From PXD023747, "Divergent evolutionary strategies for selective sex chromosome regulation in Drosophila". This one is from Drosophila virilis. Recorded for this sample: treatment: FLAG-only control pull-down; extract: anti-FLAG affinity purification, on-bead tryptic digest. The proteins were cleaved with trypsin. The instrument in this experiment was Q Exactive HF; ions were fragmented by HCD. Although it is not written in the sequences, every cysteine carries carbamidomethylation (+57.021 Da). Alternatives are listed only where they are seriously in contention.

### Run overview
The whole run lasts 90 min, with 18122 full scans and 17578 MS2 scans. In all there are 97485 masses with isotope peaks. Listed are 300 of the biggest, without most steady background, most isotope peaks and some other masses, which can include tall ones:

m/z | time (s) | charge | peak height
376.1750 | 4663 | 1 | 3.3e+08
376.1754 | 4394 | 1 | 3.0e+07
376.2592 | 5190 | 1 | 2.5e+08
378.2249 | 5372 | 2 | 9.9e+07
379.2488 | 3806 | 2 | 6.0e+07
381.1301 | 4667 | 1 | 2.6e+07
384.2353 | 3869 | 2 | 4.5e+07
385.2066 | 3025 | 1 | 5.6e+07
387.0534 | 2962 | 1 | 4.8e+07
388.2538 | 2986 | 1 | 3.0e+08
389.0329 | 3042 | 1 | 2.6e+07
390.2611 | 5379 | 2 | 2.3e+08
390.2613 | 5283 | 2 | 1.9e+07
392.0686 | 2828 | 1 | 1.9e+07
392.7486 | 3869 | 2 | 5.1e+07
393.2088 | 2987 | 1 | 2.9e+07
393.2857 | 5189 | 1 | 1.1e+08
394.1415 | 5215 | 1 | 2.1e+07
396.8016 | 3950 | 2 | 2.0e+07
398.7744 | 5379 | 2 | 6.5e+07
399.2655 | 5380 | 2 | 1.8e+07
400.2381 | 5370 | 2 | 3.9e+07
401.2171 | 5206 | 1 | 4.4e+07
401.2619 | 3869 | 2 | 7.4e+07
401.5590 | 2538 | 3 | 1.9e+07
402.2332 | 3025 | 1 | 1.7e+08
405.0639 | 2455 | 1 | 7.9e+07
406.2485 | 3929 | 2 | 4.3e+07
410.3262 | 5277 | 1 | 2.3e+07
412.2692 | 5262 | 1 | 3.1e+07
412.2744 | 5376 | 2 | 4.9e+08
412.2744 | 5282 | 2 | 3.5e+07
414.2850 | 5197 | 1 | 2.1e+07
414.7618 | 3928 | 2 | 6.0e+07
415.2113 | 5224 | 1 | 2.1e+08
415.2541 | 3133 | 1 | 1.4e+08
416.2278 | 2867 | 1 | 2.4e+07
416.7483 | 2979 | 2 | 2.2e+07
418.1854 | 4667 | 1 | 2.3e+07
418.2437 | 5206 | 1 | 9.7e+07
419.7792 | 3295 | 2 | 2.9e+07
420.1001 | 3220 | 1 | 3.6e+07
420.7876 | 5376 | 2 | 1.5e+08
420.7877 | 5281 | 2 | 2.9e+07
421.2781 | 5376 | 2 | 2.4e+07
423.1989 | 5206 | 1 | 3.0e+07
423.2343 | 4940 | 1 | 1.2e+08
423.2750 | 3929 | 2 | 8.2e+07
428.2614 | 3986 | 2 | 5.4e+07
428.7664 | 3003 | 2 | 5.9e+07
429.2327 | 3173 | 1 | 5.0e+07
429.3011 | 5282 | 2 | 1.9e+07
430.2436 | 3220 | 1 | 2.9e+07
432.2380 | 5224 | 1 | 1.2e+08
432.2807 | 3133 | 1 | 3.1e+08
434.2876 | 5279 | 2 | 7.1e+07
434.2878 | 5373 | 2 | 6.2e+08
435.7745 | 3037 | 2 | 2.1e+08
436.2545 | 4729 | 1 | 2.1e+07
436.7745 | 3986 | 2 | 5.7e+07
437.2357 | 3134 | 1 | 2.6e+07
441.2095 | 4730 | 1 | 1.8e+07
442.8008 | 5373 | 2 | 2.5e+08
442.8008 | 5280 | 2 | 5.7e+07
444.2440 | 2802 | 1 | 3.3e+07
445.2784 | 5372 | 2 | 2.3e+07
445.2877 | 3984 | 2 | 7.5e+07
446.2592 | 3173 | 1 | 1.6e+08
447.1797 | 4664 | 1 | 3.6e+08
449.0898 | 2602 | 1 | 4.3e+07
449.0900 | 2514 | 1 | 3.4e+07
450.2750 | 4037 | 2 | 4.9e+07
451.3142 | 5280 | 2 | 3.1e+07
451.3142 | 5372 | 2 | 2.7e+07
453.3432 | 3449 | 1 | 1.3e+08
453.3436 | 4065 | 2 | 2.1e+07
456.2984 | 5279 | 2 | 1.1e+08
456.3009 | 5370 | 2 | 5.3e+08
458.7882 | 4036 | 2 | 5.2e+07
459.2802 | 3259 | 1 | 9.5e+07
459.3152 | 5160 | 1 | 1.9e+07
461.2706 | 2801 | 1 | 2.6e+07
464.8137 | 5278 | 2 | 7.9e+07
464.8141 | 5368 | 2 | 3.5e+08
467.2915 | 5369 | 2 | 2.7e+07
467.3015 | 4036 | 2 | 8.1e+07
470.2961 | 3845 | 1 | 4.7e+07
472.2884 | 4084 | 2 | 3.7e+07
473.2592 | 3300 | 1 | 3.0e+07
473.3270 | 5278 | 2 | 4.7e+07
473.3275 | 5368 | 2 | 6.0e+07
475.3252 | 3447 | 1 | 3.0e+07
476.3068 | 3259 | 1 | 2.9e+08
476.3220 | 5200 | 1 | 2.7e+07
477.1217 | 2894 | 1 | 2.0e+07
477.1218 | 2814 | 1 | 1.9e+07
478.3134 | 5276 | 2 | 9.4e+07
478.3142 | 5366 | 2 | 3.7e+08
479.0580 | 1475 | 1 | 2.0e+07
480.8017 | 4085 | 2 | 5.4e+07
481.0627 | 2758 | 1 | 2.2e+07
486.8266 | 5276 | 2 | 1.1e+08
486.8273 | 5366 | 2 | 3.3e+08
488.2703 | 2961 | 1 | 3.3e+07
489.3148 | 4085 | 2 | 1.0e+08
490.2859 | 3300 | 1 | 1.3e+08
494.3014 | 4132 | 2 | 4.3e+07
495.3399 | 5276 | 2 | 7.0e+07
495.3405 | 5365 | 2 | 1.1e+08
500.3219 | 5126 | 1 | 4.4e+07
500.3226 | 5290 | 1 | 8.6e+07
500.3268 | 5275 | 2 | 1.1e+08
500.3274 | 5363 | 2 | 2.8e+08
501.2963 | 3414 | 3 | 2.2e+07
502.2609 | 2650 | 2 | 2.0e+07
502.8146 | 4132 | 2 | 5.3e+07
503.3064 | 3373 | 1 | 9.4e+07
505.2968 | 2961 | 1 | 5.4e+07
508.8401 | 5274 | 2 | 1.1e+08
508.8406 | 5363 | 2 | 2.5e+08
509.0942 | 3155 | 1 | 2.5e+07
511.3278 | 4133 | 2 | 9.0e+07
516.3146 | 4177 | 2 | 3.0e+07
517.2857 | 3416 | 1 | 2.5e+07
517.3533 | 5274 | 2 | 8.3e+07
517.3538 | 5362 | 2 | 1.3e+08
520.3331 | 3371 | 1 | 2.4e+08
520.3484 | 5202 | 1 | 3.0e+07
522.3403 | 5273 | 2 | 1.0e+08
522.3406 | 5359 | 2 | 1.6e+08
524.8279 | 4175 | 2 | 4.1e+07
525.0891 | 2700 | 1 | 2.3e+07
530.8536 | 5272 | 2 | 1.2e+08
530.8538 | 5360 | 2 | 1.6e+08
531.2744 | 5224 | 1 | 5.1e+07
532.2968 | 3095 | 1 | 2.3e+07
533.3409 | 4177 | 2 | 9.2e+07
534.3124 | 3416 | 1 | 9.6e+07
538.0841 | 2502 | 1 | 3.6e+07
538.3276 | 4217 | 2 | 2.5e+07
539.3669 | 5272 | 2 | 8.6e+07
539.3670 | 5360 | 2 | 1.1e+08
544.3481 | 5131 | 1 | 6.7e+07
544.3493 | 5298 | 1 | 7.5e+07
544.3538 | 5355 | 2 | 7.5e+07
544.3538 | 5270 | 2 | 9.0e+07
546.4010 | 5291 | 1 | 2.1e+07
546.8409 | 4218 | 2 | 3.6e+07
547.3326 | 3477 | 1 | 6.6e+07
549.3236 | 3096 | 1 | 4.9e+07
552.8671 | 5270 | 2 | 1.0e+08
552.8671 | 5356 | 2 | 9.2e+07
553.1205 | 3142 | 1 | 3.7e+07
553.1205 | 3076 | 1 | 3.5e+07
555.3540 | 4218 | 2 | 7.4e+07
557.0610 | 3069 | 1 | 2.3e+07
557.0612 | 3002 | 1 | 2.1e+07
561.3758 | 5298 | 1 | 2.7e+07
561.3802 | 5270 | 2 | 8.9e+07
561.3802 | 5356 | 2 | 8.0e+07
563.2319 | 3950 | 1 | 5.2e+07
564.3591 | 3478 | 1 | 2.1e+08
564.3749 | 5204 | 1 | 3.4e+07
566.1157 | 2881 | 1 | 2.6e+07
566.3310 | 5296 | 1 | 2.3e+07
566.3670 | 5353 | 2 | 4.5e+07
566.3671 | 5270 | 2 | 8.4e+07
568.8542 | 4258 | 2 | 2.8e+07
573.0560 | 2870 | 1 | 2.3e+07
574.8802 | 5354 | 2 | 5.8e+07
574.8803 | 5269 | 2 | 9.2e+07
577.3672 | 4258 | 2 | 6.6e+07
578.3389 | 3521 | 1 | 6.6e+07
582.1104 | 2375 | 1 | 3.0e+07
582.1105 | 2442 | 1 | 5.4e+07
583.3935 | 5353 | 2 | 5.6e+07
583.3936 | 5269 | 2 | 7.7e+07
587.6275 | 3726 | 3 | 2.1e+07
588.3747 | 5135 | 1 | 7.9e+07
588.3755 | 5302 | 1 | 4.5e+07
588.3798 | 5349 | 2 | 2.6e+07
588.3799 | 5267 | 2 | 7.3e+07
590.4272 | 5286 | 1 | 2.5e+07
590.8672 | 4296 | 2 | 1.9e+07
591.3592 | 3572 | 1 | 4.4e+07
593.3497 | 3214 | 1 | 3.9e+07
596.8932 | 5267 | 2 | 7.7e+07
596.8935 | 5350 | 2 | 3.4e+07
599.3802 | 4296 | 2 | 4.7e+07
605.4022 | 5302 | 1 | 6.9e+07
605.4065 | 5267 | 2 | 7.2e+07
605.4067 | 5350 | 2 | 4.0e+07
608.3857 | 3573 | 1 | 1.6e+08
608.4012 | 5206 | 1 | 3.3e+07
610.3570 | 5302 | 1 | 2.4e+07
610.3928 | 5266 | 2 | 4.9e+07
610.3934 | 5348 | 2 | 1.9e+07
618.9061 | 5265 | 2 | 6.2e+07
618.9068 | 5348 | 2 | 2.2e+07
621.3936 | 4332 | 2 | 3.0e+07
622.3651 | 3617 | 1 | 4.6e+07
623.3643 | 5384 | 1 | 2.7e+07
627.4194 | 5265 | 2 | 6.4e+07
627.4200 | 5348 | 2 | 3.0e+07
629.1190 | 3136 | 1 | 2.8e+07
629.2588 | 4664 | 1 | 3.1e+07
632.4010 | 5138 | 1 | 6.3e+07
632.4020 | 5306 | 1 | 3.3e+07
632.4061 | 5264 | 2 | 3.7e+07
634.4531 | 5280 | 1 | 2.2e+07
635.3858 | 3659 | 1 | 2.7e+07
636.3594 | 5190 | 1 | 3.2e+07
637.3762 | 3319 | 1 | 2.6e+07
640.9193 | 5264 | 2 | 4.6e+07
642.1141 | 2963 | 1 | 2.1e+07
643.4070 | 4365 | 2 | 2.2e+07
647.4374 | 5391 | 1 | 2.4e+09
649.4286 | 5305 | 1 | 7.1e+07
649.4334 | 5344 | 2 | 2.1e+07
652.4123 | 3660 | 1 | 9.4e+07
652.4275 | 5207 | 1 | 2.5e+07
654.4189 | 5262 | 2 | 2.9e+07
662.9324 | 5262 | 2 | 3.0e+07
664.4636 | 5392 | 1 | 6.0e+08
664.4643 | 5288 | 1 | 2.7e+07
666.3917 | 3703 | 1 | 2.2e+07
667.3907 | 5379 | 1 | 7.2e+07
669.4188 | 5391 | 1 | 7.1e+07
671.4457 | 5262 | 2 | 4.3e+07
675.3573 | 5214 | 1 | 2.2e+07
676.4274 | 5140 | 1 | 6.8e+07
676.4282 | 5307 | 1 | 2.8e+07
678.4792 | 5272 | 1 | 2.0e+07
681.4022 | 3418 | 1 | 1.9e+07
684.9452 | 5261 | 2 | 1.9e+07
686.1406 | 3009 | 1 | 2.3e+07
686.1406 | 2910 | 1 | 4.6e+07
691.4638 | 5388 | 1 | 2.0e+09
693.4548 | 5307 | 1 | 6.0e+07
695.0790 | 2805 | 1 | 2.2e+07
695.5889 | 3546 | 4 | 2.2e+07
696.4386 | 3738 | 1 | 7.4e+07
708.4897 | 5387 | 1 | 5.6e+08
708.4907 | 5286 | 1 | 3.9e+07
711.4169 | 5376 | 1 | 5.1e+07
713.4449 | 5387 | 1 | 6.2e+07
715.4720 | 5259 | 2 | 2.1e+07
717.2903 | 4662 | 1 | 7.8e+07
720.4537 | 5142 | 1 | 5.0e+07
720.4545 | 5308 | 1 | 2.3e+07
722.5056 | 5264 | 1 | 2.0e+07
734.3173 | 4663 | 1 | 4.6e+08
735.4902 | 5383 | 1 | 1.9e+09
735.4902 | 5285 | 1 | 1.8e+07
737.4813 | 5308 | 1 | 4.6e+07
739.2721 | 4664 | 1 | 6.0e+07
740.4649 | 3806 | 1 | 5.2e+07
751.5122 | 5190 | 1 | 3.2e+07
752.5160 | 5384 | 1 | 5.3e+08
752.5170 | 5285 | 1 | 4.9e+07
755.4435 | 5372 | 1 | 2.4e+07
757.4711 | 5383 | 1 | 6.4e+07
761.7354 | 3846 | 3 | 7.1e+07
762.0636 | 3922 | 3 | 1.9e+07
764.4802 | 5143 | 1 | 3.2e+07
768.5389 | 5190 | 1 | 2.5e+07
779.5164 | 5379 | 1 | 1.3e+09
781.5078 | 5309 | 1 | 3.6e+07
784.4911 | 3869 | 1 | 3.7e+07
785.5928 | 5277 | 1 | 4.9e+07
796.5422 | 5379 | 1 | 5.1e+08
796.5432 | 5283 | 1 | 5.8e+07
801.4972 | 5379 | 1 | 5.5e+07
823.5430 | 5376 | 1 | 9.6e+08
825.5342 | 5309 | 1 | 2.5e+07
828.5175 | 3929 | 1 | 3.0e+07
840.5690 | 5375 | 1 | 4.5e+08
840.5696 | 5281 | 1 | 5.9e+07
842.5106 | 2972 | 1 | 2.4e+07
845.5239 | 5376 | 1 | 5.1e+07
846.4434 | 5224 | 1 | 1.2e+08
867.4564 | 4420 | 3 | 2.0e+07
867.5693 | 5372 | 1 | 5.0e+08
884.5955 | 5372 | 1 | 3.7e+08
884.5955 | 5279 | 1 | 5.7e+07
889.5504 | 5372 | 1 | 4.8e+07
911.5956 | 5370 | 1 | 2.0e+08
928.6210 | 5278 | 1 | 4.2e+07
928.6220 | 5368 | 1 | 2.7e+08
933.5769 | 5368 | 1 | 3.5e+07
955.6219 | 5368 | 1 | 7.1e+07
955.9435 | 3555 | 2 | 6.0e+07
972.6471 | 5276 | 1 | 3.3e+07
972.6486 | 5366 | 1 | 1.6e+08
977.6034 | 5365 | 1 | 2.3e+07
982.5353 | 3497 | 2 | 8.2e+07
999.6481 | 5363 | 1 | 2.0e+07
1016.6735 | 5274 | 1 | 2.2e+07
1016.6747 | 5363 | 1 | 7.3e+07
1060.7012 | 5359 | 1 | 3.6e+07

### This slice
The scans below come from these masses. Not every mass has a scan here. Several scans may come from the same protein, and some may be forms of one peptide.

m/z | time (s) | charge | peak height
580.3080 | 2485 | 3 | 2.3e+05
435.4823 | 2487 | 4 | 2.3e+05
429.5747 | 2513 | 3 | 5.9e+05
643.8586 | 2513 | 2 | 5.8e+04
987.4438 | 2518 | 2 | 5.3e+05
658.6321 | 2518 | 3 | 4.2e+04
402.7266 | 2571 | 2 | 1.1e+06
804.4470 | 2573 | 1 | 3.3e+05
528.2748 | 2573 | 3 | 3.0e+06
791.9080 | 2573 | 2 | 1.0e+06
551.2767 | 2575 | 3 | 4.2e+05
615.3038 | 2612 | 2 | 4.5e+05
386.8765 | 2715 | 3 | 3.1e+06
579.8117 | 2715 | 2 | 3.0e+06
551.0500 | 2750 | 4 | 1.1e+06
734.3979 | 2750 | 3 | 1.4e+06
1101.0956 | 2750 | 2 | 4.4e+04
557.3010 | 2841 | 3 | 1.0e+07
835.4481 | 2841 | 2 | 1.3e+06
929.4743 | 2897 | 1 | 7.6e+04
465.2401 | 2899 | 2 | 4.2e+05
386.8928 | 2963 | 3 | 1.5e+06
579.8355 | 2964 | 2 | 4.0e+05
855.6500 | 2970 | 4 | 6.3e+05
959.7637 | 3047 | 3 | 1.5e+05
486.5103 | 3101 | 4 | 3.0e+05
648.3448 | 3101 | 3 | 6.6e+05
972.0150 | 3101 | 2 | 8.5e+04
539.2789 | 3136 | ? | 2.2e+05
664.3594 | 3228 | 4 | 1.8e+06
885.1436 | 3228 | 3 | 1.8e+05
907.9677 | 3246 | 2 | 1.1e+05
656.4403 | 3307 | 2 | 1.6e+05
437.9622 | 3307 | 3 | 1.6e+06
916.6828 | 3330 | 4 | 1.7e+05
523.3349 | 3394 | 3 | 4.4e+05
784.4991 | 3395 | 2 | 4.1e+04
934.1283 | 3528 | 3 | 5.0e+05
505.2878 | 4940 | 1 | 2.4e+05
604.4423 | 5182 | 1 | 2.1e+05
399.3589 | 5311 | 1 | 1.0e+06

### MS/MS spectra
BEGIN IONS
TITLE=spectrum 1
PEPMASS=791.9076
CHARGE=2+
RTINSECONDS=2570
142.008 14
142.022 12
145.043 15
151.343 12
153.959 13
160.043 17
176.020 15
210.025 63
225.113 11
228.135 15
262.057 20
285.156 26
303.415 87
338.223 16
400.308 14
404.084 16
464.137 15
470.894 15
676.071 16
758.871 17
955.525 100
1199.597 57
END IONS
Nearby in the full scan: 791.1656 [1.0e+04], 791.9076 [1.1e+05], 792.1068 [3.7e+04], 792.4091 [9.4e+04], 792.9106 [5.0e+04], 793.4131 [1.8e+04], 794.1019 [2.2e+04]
Sequences that fit:
#1 LNGVDEPAAESKQPK, probability 0.90
Assigned peaks:
  955.525 y9
  1199.597 y11
  228.135 b2
  285.156 b3

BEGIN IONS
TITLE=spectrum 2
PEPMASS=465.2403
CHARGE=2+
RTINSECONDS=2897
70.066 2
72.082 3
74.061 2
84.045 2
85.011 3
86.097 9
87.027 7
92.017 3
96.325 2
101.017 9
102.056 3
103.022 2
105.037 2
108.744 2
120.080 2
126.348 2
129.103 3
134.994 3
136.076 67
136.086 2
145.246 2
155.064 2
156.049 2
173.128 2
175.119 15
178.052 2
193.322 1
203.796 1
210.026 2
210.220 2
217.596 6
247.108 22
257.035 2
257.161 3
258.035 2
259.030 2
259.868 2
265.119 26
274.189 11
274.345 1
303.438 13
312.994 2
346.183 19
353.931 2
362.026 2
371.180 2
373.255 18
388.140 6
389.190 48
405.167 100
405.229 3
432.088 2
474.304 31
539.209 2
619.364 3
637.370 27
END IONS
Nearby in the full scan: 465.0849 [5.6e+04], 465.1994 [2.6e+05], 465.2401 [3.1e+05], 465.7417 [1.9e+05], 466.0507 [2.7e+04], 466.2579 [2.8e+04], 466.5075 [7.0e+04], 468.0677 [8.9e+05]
Sequences that fit:
#1 EYYTVVR, probability 0.85
Assigned peaks:
  175.119 y1
  274.189 y2
  373.255 y3
  474.304 y4
  637.370 y5
  257.161 y2-NH3
  619.364 y5-H2O
  539.209 b4-H2O
  102.056 a1
  265.119 a2
  72.082 V immonium
  74.061 T immonium
  84.045 E-H2O immonium
  136.076 Y immonium

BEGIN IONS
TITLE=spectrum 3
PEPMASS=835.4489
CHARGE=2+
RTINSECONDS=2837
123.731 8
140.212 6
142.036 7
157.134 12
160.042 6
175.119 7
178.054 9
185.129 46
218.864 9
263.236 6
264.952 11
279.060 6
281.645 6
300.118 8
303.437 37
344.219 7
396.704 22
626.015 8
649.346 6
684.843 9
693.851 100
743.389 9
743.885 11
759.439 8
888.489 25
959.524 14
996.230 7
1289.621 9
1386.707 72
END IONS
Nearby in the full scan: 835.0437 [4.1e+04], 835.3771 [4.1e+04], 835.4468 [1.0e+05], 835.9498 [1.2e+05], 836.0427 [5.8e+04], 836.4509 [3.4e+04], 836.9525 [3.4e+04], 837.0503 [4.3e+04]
Sequences that fit:
#1 ALVPSDQAEQASVAKR, probability 0.90
Assigned peaks:
  175.119 y1
  759.439 y7
  888.489 y8
  959.524 y9
  1386.707 y13
  693.851 y13++
  743.389 y14++
  185.129 b2
  684.843 y13-H2O++
  157.134 a2
  300.118 int. PSD
  743.885 y14++ 13C

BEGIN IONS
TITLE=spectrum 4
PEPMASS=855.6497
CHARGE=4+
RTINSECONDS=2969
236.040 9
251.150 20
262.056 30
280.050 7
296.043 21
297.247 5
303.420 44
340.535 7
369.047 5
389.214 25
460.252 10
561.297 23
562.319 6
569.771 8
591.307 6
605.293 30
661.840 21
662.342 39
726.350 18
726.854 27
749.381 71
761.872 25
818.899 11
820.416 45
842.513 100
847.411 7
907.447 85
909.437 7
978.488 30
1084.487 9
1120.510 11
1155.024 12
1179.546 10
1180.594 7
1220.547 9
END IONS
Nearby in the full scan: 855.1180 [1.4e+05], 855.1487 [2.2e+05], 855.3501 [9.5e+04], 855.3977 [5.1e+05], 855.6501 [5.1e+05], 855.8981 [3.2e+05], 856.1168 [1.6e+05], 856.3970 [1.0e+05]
Sequences that fit:
#1 HLYKHSWDAALEANGGGTGSDASNASASTTAGGGAK as its M+2 isotope, probability 0.98
Assigned peaks:
  389.214 y5
  460.252 y6
  561.297 y7
  662.342 y8
  749.381 y9
  820.416 y10
  907.447 y11
  978.488 y12
  1179.546 y14
  251.150 b2
  569.771 b9++
  605.293 b10++
  661.840 b11++
  726.350 b12++
  761.872 b13++
  818.899 b14++
  847.411 b15++
  1084.487 b21++
  1220.547 b24++
  1120.510 b9-H2O
  1155.024 b23-NH3++
  726.854 b12++ 13C

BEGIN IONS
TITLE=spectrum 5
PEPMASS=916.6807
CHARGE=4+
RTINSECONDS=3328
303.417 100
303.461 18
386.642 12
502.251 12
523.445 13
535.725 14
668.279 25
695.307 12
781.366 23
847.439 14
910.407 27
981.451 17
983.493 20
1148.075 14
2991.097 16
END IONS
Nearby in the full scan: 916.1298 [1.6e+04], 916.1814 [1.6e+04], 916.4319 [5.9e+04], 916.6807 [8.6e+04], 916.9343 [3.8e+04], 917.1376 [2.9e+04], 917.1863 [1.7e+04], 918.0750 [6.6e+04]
Sequences that fit:
#1 HSWDAALEANGGGTGSDASNASASTTAGGGAKADSLLASK as its M+2 isotope, probability 0.35
#2 HSWDAALEAN[Deamidated]GGGTGSDASNASASTTAGGGAKADSLLASK as its M+1 isotope, probability 0.10
#3 HSWDAALEANGGGTGSDASN[Deamidated]ASASTTAGGGAKADSLLASK as its M+1 isotope, probability 0.10
The extra dalton could be deamidation or an isotope peak.
Assigned peaks (best match):
  1148.075 y26++
  668.279 b6
  781.366 b7
  910.407 b8
  981.451 b9

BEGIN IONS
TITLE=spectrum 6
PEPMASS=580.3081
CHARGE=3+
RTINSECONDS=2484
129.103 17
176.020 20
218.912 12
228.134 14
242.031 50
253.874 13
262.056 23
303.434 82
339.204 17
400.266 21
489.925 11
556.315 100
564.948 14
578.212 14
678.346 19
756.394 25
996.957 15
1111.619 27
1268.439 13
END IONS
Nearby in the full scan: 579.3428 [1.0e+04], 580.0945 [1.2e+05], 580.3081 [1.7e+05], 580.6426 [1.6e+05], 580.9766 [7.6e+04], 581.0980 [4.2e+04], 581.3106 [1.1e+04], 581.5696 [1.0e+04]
Sequences that fit:
#1 LNGVDEPAAESKQPKR, probability 0.90
Assigned peaks:
  400.266 y3
  1111.619 y10
  556.315 y10++
  678.346 y12++
  756.394 y14++
  228.134 b2

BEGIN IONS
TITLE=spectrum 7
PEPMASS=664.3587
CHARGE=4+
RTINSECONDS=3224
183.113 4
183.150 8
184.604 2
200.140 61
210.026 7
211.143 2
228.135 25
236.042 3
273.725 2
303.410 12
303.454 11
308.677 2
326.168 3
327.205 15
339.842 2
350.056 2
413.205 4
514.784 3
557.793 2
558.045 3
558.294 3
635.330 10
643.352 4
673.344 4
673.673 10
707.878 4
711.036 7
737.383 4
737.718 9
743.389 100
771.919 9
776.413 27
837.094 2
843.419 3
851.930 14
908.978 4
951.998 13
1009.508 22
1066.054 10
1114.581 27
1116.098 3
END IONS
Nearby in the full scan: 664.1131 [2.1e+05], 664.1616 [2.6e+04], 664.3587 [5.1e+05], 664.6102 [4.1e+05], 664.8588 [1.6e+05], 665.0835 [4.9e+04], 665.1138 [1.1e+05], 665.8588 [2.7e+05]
Sequences that fit:
#1 NIVVPLDSLCKEKENTNRPTVAR as its M+1 isotope, probability 0.99
Assigned peaks:
  514.784 y9++
  643.352 y11++
  707.878 y12++
  771.919 y13++
  851.930 y14++
  951.998 y16++
  1009.508 y17++
  673.344 y17+++
  1066.054 y18++
  711.036 y18+++
  1114.581 y19++
  743.389 y19+++
  776.413 y20+++
  228.135 b2
  327.205 b3
  843.419 y14-NH3++
  200.140 a2
  183.150 int. PL-CO
  211.143 int. PL
  413.205 int. PLDS
  673.673 y17+++ 13C

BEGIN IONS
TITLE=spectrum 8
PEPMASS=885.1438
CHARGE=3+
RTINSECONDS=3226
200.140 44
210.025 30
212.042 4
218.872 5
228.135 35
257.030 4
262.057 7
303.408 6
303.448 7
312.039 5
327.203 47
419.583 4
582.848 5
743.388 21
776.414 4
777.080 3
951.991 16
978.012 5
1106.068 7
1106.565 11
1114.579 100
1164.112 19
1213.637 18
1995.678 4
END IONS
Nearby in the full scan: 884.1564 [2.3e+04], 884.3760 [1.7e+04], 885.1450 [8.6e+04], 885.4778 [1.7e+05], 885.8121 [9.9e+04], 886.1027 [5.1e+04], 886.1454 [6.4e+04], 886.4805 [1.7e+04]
Sequences that fit:
#1 NIVVPLDSLCKEKENTNRPTVAR, probability 0.60
Assigned peaks:
  951.991 y16++
  1114.579 y19++
  1164.112 y20++
  776.414 y20+++
  1213.637 y21++
  228.135 b2
  327.203 b3
  1106.068 y19-NH3++
  200.140 a2
  1106.565 y19-NH3++ 13C

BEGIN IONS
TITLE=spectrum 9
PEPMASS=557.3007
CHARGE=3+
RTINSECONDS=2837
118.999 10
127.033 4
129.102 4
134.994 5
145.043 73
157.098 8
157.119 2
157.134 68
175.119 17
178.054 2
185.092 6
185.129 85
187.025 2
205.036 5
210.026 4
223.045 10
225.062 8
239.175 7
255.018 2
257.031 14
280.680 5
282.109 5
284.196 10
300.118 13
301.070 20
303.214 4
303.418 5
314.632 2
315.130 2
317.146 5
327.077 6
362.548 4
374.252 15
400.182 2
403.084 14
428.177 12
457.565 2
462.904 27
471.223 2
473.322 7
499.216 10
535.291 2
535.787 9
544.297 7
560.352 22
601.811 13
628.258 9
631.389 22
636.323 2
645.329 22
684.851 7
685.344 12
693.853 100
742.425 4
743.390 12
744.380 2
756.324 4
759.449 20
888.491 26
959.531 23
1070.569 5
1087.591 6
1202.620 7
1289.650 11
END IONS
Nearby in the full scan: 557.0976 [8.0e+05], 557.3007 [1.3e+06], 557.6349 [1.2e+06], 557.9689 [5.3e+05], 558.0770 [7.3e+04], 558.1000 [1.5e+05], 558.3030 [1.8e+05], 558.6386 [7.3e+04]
The same neutral mass as scan 3, in a different charge state and at about the same time. Shared peaks include scan 3's b2, y1, y7, y8, y9, y13++ and y14++.
Sequences that fit:
#1 ALVPSDQAEQASVAKR, probability 0.99
Assigned peaks:
  175.119 y1
  303.214 y2
  374.252 y3
  473.322 y4
  560.352 y5
  280.680 y5++
  631.389 y6
  759.449 y7
  888.491 y8
  959.531 y9
  1087.591 y10
  544.297 y10++
  1202.620 y11
  601.811 y11++
  1289.650 y12
  645.329 y12++
  693.853 y13++
  462.904 y13+++
  743.390 y14++
  185.129 b2
  284.196 b3
  742.425 y7-NH3
  1070.569 y10-NH3
  535.291 y10-H2O++
  535.787 y10-NH3++
  636.323 y12-H2O++
  684.851 y13-H2O++
  685.344 y13-NH3++
  157.134 a2
  157.098 int. PS-CO
  185.092 int. PS
  282.109 int. PSD-H2O
  300.118 int. PSD
  315.130 int. DQA
  400.182 int. AEQA
  428.177 int. PSDQ
  499.216 int. PSDQA
  628.258 int. PSDQAE

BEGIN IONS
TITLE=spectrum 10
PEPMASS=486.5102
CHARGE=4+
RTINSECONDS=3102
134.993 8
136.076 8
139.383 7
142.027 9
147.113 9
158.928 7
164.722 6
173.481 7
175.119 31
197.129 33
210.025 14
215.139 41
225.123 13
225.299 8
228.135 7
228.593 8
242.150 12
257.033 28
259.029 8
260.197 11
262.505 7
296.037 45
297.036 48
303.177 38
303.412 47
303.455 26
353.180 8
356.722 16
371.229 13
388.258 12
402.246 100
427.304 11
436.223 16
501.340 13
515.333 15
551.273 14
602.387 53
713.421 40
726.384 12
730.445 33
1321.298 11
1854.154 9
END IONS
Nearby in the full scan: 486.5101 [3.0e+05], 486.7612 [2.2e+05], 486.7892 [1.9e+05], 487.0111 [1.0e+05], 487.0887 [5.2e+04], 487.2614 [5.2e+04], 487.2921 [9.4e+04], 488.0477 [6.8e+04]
Sequences that fit:
#1 KKQEEVEETVNNLVQR, probability 0.90
Assigned peaks:
  175.119 y1
  303.177 y2
  402.246 y3
  515.333 y4
  436.223 b7++
  551.273 b9++
  726.384 y6-NH3

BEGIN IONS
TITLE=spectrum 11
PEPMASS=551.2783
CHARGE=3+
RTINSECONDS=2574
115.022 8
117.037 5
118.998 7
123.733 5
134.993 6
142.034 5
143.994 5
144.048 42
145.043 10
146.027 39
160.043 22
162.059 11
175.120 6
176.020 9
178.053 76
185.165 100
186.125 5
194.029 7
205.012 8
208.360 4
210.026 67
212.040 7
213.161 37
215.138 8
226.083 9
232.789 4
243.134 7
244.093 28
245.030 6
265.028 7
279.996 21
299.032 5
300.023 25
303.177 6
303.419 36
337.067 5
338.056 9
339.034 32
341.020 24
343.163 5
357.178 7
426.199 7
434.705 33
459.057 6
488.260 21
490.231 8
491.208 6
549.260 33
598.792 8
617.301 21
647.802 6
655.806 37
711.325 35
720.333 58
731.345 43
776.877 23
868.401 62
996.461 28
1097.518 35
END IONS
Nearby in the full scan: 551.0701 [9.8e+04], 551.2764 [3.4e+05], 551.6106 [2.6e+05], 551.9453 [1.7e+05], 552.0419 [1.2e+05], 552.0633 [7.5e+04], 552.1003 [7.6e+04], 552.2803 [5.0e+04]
Sequences that fit:
#1 VLENVTQHNEANQR, probability 0.99
Assigned peaks:
  175.120 y1
  303.177 y2
  488.260 y4
  617.301 y5
  731.345 y6
  868.401 y7
  434.705 y7++
  996.461 y8
  1097.518 y9
  549.260 y9++
  598.792 y10++
  655.806 y11++
  720.333 y12++
  776.877 y13++
  213.161 b2
  426.199 y7-NH3++
  711.325 y12-H2O++
  185.165 a2
  215.138 int. LE-CO
  226.083 int. EN-H2O
  243.134 int. LE
  244.093 int. EN
  343.163 int. ENV
  357.178 int. LEN

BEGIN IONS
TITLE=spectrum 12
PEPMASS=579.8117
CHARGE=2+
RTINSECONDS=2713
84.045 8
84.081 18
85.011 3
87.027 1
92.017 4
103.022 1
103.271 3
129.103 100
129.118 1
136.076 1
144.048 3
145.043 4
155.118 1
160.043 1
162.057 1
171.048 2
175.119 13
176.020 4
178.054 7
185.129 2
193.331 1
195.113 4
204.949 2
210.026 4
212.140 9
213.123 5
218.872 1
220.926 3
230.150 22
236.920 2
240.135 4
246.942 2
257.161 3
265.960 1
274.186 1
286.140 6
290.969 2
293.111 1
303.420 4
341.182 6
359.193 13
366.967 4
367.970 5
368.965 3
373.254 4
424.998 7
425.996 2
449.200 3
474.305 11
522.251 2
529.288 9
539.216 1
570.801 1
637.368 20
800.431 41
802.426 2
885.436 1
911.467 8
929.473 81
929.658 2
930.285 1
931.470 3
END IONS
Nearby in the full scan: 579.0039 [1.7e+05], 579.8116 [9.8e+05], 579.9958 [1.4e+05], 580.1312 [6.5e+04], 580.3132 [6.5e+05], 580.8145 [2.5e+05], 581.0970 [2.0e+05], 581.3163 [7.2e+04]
Relative to scan 2, the neutral mass is about 229.14 Da heavier. Recurring here: scan 2's y1, y2, y3, y4 and y5.
Sequences that fit:
#1 TKEYYTVVR, probability 0.99
Assigned peaks:
  175.119 y1
  274.186 y2
  373.254 y3
  474.305 y4
  637.368 y5
  800.431 y6
  929.473 y7
  529.288 y8++
  230.150 b2
  359.193 b3
  522.251 b4
  885.436 b7
  257.161 y2-NH3
  911.467 y7-H2O
  212.140 b2-H2O
  213.123 b2-NH3
  341.182 b3-H2O
  570.801 precursor-H2O++
  293.111 int. EY
  84.045 E-H2O immonium
  84.081 K-NH3 immonium
  136.076 Y immonium

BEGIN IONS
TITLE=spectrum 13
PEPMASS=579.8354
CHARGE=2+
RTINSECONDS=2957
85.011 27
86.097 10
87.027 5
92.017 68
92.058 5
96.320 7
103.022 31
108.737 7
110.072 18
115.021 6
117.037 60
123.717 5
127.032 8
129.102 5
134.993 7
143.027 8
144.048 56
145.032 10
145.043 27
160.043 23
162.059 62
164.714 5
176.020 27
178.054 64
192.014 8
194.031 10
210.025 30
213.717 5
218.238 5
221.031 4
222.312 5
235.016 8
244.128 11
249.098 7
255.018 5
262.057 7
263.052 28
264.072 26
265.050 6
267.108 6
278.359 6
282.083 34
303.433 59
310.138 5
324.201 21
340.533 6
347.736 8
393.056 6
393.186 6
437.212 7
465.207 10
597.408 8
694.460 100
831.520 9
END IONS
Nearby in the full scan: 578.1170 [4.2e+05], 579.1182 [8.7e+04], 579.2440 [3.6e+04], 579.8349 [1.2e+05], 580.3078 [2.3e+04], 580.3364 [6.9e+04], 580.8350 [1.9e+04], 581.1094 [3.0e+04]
Sequences that fit:
#1 TPEHPPIVLR, probability 0.90
Assigned peaks:
  597.408 y5
  694.460 y6
  347.736 y6++
  831.520 y7
  465.207 b4
  310.138 b3-H2O
  437.212 a4
  86.097 L/I immonium
  110.072 H immonium

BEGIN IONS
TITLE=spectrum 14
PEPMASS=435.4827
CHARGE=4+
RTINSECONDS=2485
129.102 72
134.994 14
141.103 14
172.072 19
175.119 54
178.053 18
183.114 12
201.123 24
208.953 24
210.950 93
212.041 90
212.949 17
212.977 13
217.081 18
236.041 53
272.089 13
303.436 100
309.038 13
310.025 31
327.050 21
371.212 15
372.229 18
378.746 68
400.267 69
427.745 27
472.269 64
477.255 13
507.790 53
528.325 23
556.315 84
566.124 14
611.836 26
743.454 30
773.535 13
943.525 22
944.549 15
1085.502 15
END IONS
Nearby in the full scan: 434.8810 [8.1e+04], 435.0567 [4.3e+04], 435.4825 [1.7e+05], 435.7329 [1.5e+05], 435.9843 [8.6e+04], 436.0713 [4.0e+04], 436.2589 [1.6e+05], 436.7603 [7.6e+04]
Sequences that fit:
#1 LNGVDEPAAESKQPKR, probability 0.90
Assigned peaks:
  175.119 y1
  400.267 y3
  528.325 y4
  743.454 y6
  372.229 y6++
  943.525 y8
  472.269 y8++
  507.790 y9++
  556.315 y10++
  371.212 y10+++
  427.745 y7-H2O++
  611.836 y11-H2O++

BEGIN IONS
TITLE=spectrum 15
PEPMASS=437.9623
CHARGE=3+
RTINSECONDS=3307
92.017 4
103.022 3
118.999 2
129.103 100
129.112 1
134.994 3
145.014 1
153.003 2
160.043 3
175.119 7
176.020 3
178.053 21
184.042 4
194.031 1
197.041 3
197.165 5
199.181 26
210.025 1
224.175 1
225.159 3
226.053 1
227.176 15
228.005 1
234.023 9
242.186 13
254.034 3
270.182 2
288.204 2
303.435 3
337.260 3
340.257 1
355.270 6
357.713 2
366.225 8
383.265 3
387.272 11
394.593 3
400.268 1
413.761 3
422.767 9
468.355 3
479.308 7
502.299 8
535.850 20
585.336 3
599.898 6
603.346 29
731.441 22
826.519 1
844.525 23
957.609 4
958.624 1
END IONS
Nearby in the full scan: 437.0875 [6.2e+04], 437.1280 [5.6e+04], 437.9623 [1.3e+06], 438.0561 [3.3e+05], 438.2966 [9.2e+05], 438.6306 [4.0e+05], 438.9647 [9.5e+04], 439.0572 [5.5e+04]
Sequences that fit:
#1 LKLIIKTDVIR, probability 0.99
Assigned peaks:
  175.119 y1
  288.204 y2
  387.272 y3
  502.299 y4
  603.346 y5
  731.441 y6
  366.225 y6++
  844.525 y7
  422.767 y7++
  957.609 y8
  479.308 y8++
  535.850 y9++
  599.898 y10++
  400.268 y10+++
  242.186 b2
  355.270 b3
  468.355 b4
  585.336 y5-H2O
  357.713 y6-NH3++
  826.519 y7-H2O
  413.761 y7-H2O++
  224.175 b2-H2O
  225.159 b2-NH3
  337.260 b3-H2O
  199.181 int. LI-CO
  227.176 int. LI
  340.257 int. LII

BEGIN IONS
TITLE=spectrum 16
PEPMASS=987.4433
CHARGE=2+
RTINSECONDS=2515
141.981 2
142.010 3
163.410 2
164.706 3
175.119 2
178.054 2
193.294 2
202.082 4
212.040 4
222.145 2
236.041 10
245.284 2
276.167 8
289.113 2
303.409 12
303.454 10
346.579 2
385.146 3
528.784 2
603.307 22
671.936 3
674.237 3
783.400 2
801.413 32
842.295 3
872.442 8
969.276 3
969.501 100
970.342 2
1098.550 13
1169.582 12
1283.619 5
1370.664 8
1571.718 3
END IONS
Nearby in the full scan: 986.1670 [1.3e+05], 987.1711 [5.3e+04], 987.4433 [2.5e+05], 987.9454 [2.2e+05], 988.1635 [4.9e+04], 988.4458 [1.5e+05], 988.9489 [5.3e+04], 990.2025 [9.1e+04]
Sequences that fit:
#1 SNSNSNSNAEPAPTPTETR, probability 0.99
Assigned peaks:
  175.119 y1
  276.167 y2
  603.307 y5
  801.413 y7
  872.442 y8
  969.501 y9
  1098.550 y10
  1169.582 y11
  1283.619 y12
  1370.664 y13
  1571.718 y15
  202.082 b2
  289.113 b3
  783.400 y7-H2O
  385.146 b4-H2O
  674.237 b7-NH3

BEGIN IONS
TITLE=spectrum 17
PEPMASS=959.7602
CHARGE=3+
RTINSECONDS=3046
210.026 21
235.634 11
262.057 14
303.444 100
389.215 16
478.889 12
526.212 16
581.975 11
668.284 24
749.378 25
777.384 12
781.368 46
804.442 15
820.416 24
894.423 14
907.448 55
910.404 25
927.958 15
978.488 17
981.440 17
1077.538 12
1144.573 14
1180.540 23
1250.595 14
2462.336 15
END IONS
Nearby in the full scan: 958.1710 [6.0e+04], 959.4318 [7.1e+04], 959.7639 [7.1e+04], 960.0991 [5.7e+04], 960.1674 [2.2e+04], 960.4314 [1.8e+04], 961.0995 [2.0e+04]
Sequences that fit:
#1 HSWDAALEANGGGTGSDASNASASTTAGGGAK as its M+1 isotope, probability 0.50
#2 HSWDAALEAN[Deamidated]GGGTGSDASNASASTTAGGGAK, probability 0.25
#3 HSWDAALEANGGGTGSDASN[Deamidated]ASASTTAGGGAK, probability 0.15
The extra dalton could be deamidation or an isotope peak.
Assigned peaks (best match):
  389.215 y5
  749.378 y9
  820.416 y10
  907.448 y11
  978.488 y12
  1250.595 y15
  526.212 b4
  668.284 b6
  781.368 b7
  910.404 b8
  981.440 b9

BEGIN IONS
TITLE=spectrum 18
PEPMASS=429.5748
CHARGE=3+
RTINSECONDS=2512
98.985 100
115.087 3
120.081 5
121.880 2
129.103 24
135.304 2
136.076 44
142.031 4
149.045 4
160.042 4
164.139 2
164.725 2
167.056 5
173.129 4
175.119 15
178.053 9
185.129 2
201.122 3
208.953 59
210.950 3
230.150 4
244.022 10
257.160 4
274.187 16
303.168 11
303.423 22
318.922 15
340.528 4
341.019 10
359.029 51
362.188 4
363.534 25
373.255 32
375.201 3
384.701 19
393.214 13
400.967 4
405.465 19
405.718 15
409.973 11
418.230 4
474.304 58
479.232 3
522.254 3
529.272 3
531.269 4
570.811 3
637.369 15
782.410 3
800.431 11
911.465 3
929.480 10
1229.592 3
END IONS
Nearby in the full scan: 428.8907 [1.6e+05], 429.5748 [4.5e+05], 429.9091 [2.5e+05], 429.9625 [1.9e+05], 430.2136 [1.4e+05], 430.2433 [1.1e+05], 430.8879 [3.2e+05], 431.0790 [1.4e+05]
Compared with scan 12, this peptide measures about 128.09 Da heavier. Shared peaks include scan 12's y1, y2, y3, y4, y5, y6 and y7.
Sequences that fit:
#1 KTKEYYTVVR, probability 0.99
Assigned peaks:
  175.119 y1
  274.187 y2
  373.255 y3
  474.304 y4
  637.369 y5
  800.431 y6
  929.480 y7
  230.150 b2
  257.160 y2-NH3
  782.410 y6-H2O
  911.465 y7-H2O
  570.811 y9-H2O++
  522.254 int. TKEY
  136.076 Y immonium

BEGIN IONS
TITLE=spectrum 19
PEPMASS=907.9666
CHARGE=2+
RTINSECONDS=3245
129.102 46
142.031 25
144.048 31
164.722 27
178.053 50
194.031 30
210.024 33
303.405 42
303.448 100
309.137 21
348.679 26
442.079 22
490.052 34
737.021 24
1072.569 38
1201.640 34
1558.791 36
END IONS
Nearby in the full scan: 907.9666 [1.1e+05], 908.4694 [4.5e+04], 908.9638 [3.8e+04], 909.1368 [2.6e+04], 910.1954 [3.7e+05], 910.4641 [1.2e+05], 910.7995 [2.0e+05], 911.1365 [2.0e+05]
Sequences that fit:
#1 KQEEVEETVNNLVQR, probability 0.60
Assigned peaks:
  1072.569 y9
  1201.640 y10
  1558.791 y13

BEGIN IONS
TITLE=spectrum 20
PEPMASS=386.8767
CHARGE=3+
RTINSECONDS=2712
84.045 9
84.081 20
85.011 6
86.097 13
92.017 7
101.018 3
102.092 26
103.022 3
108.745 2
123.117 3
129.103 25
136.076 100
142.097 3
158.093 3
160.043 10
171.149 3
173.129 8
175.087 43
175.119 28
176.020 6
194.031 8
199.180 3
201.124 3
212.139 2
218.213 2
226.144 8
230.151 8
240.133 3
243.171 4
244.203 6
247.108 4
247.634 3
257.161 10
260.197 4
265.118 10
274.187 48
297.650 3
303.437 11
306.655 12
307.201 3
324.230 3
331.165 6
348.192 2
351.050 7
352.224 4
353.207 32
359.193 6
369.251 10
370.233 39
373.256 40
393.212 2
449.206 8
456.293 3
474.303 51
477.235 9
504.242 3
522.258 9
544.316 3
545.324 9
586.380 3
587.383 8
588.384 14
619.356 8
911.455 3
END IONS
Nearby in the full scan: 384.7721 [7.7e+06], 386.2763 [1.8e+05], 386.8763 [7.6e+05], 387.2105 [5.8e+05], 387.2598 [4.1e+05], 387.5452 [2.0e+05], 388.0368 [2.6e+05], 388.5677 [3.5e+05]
Same neutral mass as scan 12, at another charge and at about the same time. The peaks in common include that scan's b2, b3, b4, y1, y2, y3 and y4.
Sequences that fit:
#1 TKEYYTVVR, probability 0.99
Assigned peaks:
  175.119 y1
  274.187 y2
  373.256 y3
  474.303 y4
  230.151 b2
  359.193 b3
  522.258 b4
  158.093 y1-NH3
  257.161 y2-NH3
  456.293 y4-H2O
  619.356 y5-H2O
  911.455 y7-H2O
  212.139 b2-H2O
  504.242 b4-H2O
  173.129 int. TV-CO
  201.124 int. TV
  247.108 int. YT-H2O
  265.118 int. YT
  84.045 E-H2O immonium
  84.081 K-NH3 immonium
  136.076 Y immonium

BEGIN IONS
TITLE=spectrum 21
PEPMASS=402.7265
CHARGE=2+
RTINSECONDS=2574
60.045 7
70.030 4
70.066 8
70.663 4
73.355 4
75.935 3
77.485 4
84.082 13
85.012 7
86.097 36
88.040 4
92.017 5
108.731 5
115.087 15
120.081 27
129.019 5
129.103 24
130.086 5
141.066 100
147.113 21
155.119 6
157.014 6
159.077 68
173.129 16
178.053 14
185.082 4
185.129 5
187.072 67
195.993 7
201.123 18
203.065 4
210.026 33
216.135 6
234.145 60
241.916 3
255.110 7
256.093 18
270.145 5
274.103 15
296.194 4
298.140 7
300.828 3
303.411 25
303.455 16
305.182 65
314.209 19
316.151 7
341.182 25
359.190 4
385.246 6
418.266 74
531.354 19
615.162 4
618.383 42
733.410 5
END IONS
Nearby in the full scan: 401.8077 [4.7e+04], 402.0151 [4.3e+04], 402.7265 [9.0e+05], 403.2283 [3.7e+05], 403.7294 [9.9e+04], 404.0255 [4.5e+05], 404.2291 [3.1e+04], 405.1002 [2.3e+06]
Sequences that fit:
#1 ADSLLASK, probability 0.99
Assigned peaks:
  147.113 y1
  234.145 y2
  305.182 y3
  418.266 y4
  531.354 y5
  618.383 y6
  733.410 y7
  187.072 b2
  274.103 b3
  129.103 y1-H2O
  130.086 y1-NH3
  216.135 y2-H2O
  201.123 y4-NH3++
  256.093 b3-H2O
  159.077 a2
  185.129 int. LA
  203.065 int. DS
  298.140 int. DSL-H2O
  314.209 int. SLL
  316.151 int. DSL
  385.246 int. SLLA
  60.045 S immonium
  84.082 K-NH3 immonium
  86.097 L/I immonium
  88.040 D immonium

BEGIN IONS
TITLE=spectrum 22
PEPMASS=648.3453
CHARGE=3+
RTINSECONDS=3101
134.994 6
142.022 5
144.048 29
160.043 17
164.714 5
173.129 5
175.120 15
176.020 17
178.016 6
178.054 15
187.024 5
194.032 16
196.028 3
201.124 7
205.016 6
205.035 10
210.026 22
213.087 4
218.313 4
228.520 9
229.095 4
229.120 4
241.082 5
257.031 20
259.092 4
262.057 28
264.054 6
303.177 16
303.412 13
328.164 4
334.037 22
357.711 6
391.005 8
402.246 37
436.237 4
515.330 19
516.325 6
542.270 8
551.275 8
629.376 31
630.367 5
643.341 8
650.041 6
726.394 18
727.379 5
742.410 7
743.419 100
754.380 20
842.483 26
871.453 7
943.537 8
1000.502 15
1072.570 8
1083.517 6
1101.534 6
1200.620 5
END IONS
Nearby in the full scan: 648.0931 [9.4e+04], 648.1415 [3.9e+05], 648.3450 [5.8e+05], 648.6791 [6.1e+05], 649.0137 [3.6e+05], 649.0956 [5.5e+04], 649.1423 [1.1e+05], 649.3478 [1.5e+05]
The same neutral mass as scan 10, at another charge and at about the same time. Recurring here: scan 10's b9++, y1, y2, y3 and y4.
Sequences that fit:
#1 KKQEEVEETVNNLVQR, probability 0.99
Assigned peaks:
  175.120 y1
  303.177 y2
  402.246 y3
  515.330 y4
  629.376 y5
  743.419 y6
  842.483 y7
  943.537 y8
  1072.570 y9
  643.341 b5
  742.410 b6
  871.453 b7
  436.237 b7++
  1000.502 b8
  1101.534 b9
  551.275 b9++
  1200.620 b10
  726.394 y6-NH3
  1083.517 b9-H2O
  542.270 b9-H2O++
  173.129 int. TV-CO
  201.124 int. TV
  229.095 int. NN
  229.120 int. EV
  241.082 int. EE-H2O
  259.092 int. EE
  328.164 int. VNN

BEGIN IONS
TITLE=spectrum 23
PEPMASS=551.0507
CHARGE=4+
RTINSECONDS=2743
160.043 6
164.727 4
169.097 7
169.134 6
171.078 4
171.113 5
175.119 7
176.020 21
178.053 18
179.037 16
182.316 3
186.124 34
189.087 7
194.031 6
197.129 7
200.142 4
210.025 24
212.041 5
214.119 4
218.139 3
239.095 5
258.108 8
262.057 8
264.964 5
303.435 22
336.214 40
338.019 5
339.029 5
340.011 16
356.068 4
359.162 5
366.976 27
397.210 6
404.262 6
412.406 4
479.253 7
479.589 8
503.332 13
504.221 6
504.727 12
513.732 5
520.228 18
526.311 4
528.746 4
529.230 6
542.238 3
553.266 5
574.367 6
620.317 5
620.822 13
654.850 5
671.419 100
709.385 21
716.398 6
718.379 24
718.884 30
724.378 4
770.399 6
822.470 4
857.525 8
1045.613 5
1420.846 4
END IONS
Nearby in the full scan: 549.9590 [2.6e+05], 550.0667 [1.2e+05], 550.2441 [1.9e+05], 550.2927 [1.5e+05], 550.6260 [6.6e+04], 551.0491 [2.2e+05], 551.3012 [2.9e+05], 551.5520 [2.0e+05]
Sequences that fit:
#1 AKPVEASSPTSTSTSVPAVTKR, probability 0.90
Assigned peaks:
  175.119 y1
  404.262 y3
  503.332 y4
  574.367 y5
  671.419 y6
  336.214 y6++
  857.525 y8
  1045.613 y10
  716.398 y14++
  200.142 b2
  770.399 b8
  397.210 int. PVEA

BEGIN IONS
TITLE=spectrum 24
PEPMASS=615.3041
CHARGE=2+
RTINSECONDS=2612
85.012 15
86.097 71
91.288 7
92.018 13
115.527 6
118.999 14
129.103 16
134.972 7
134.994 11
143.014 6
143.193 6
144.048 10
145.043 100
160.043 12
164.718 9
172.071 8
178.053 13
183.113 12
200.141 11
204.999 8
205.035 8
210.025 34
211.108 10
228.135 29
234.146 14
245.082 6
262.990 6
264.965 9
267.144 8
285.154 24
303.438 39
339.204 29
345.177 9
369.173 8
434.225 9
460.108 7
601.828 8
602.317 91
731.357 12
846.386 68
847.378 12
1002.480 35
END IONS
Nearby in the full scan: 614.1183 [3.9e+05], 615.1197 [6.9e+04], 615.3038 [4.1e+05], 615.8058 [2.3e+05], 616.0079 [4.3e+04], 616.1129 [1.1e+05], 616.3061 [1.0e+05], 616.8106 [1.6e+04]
Compared with scan 1, the neutral mass is about 353.21 Da lighter. Shared peaks include scan 1's b2 and b3. Shifted by that mass: scan 1's y9 to 602.317 (y6 here), y11 to 846.386 (y8 here).
Sequences that fit:
#1 LNGVDEPAAESK, probability 0.99
Assigned peaks:
  234.146 y2
  434.225 y4
  602.317 y6
  731.357 y7
  846.386 y8
  1002.480 y10
  228.135 b2
  285.154 b3
  129.103 y1-H2O
  345.177 y3-H2O
  211.108 b2-NH3
  267.144 b3-H2O
  200.141 a2
  172.071 int. NG
  86.097 L/I immonium

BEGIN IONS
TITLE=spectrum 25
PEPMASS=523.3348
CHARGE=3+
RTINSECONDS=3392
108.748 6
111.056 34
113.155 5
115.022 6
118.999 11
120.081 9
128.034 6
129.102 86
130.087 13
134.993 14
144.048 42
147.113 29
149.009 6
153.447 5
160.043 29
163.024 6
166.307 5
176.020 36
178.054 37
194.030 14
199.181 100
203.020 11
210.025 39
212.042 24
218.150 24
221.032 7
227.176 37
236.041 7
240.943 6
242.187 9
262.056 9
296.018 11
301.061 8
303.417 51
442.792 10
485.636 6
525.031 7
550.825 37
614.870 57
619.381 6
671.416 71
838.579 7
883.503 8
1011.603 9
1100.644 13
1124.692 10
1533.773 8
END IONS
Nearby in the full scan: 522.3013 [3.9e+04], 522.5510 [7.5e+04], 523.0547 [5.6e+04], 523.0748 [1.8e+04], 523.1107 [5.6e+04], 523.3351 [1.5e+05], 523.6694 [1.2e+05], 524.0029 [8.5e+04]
Sequences that fit:
#1 LIIKTDVIRNAIAK, probability 0.99
Assigned peaks:
  147.113 y1
  218.150 y2
  442.792 y8++
  1100.644 y10
  550.825 y10++
  614.870 y11++
  671.416 y12++
  227.176 b2
  619.381 b11++
  129.102 y1-H2O
  130.087 y1-NH3
  199.181 a2
  242.187 int. IK

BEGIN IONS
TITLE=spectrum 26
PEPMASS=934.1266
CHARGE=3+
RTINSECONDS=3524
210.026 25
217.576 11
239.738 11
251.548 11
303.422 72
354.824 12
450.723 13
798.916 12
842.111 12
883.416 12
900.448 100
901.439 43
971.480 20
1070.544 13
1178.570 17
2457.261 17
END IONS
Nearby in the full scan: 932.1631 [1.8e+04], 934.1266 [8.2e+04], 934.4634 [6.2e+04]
Sequences that fit:
#1 GSSVITSDLETSQHSSLVAPPSDIESR as its M+1 isotope, probability 0.60
Assigned peaks:
  900.448 y8
  450.723 y8++
  971.480 y9
  1070.544 y10
  1178.570 y22++
  883.416 y8-NH3

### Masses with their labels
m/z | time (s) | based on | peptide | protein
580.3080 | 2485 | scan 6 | LNGVDEPAAESKQPKR | Uncharacterized protein, isoform A (B4MEJ1)
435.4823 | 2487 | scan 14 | LNGVDEPAAESKQPKR | Uncharacterized protein, isoform A (B4MEJ1)
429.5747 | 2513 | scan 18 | KTKEYYTVVR | Uncharacterized protein, isoform A (B4MEJ1)
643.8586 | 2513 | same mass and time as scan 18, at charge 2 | KTKEYYTVVR | Uncharacterized protein, isoform A (B4MEJ1)
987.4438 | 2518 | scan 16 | SNSNSNSNAEPAPTPTETR | Uncharacterized protein, isoform A (B4MEJ1)
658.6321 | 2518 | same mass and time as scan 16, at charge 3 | SNSNSNSNAEPAPTPTETR | Uncharacterized protein, isoform A (B4MEJ1)
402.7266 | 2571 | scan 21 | ADSLLASK | Uncharacterized protein, isoform A (B4MEJ1)
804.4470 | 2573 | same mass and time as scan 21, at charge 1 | ADSLLASK | Uncharacterized protein, isoform A (B4MEJ1)
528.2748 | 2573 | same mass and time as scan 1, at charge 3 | LNGVDEPAAESKQPK | Uncharacterized protein, isoform A (B4MEJ1)
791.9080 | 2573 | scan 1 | LNGVDEPAAESKQPK | Uncharacterized protein, isoform A (B4MEJ1)
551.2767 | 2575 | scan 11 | VLENVTQHNEANQR | Uncharacterized protein, isoform A (B4MEJ1)
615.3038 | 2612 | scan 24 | LNGVDEPAAESK | Uncharacterized protein, isoform A (B4MEJ1)
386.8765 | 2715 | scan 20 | TKEYYTVVR | Uncharacterized protein, isoform A (B4MEJ1)
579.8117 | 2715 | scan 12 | TKEYYTVVR | Uncharacterized protein, isoform A (B4MEJ1)
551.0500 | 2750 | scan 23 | AKPVEASSPTSTSTSVPAVTKR | Uncharacterized protein, isoform A (B4MEJ1)
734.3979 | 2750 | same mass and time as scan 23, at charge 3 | AKPVEASSPTSTSTSVPAVTKR | Uncharacterized protein, isoform A (B4MEJ1)
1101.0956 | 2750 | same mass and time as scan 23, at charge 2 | AKPVEASSPTSTSTSVPAVTKR | Uncharacterized protein, isoform A (B4MEJ1)
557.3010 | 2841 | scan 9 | ALVPSDQAEQASVAKR | Uncharacterized protein, isoform A (B4MEJ1)
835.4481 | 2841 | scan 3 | ALVPSDQAEQASVAKR | Uncharacterized protein, isoform A (B4MEJ1)
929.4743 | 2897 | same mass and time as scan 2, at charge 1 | EYYTVVR | Uncharacterized protein, isoform A (B4MEJ1)
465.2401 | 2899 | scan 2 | EYYTVVR | Uncharacterized protein, isoform A (B4MEJ1)
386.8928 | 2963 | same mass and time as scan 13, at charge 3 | TPEHPPIVLR | Uncharacterized protein, isoform A (B4MEJ1)
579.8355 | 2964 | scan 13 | TPEHPPIVLR | Uncharacterized protein, isoform A (B4MEJ1)
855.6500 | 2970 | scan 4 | HLYKHSWDAALEANGGGTGSDASNASASTTAGGGAK as its M+2 isotope | Uncharacterized protein, isoform A (B4MEJ1)
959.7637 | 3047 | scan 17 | HSWDAALEANGGGTGSDASNASASTTAGGGAK as its M+1 isotope (uncertain) | Uncharacterized protein, isoform A (B4MEJ1)
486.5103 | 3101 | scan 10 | KKQEEVEETVNNLVQR | Uncharacterized protein, isoform A (B4MEJ1)
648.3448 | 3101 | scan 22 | KKQEEVEETVNNLVQR | Uncharacterized protein, isoform A (B4MEJ1)
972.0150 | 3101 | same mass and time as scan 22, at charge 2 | KKQEEVEETVNNLVQR | Uncharacterized protein, isoform A (B4MEJ1)
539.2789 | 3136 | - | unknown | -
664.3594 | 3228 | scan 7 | NIVVPLDSLCKEKENTNRPTVAR as its M+1 isotope | Uncharacterized protein, isoform A (B4MEJ1)
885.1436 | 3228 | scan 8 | NIVVPLDSLCKEKENTNRPTVAR (uncertain) | Uncharacterized protein, isoform A (B4MEJ1), if the peptide is right
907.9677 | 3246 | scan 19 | KQEEVEETVNNLVQR (uncertain) | Uncharacterized protein, isoform A (B4MEJ1), if the peptide is right
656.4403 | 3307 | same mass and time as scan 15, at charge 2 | LKLIIKTDVIR | Uncharacterized protein, isoform A (B4MEJ1)
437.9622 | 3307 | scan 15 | LKLIIKTDVIR | Uncharacterized protein, isoform A (B4MEJ1)
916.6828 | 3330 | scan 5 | HSWDAALEANGGGTGSDASNASASTTAGGGAKADSLLASK as its M+2 isotope (only a guess) | Uncharacterized protein, isoform A (B4MEJ1), if the peptide is right
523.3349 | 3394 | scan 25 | LIIKTDVIRNAIAK | Uncharacterized protein, isoform A (B4MEJ1)
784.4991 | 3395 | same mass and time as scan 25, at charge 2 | LIIKTDVIRNAIAK | Uncharacterized protein, isoform A (B4MEJ1)
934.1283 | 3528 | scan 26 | GSSVITSDLETSQHSSLVAPPSDIESR as its M+1 isotope (uncertain) | Uncharacterized protein, isoform A (B4MEJ1), if the peptide is right
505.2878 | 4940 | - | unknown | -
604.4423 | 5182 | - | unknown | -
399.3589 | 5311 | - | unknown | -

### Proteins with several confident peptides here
- Scans 1, 2, 3, 4, 6, 7, 9, 10, 11, 12, 13, 14, 15, 16, 17, 18, 20, 21, 22, 23, 24 and 25: 18 peptides of Uncharacterized protein, isoform A (Dvir\GJ14769, B4MEJ1). These scans cover residues 7-29, 342-351, 491-506, 737-752, 761-779, 784-805, 1060-1119, 1216-1225, 1456-1469 and 1652-1667 of its 1860 residues. Scans 5, 8, 19 and 26 may belong here too.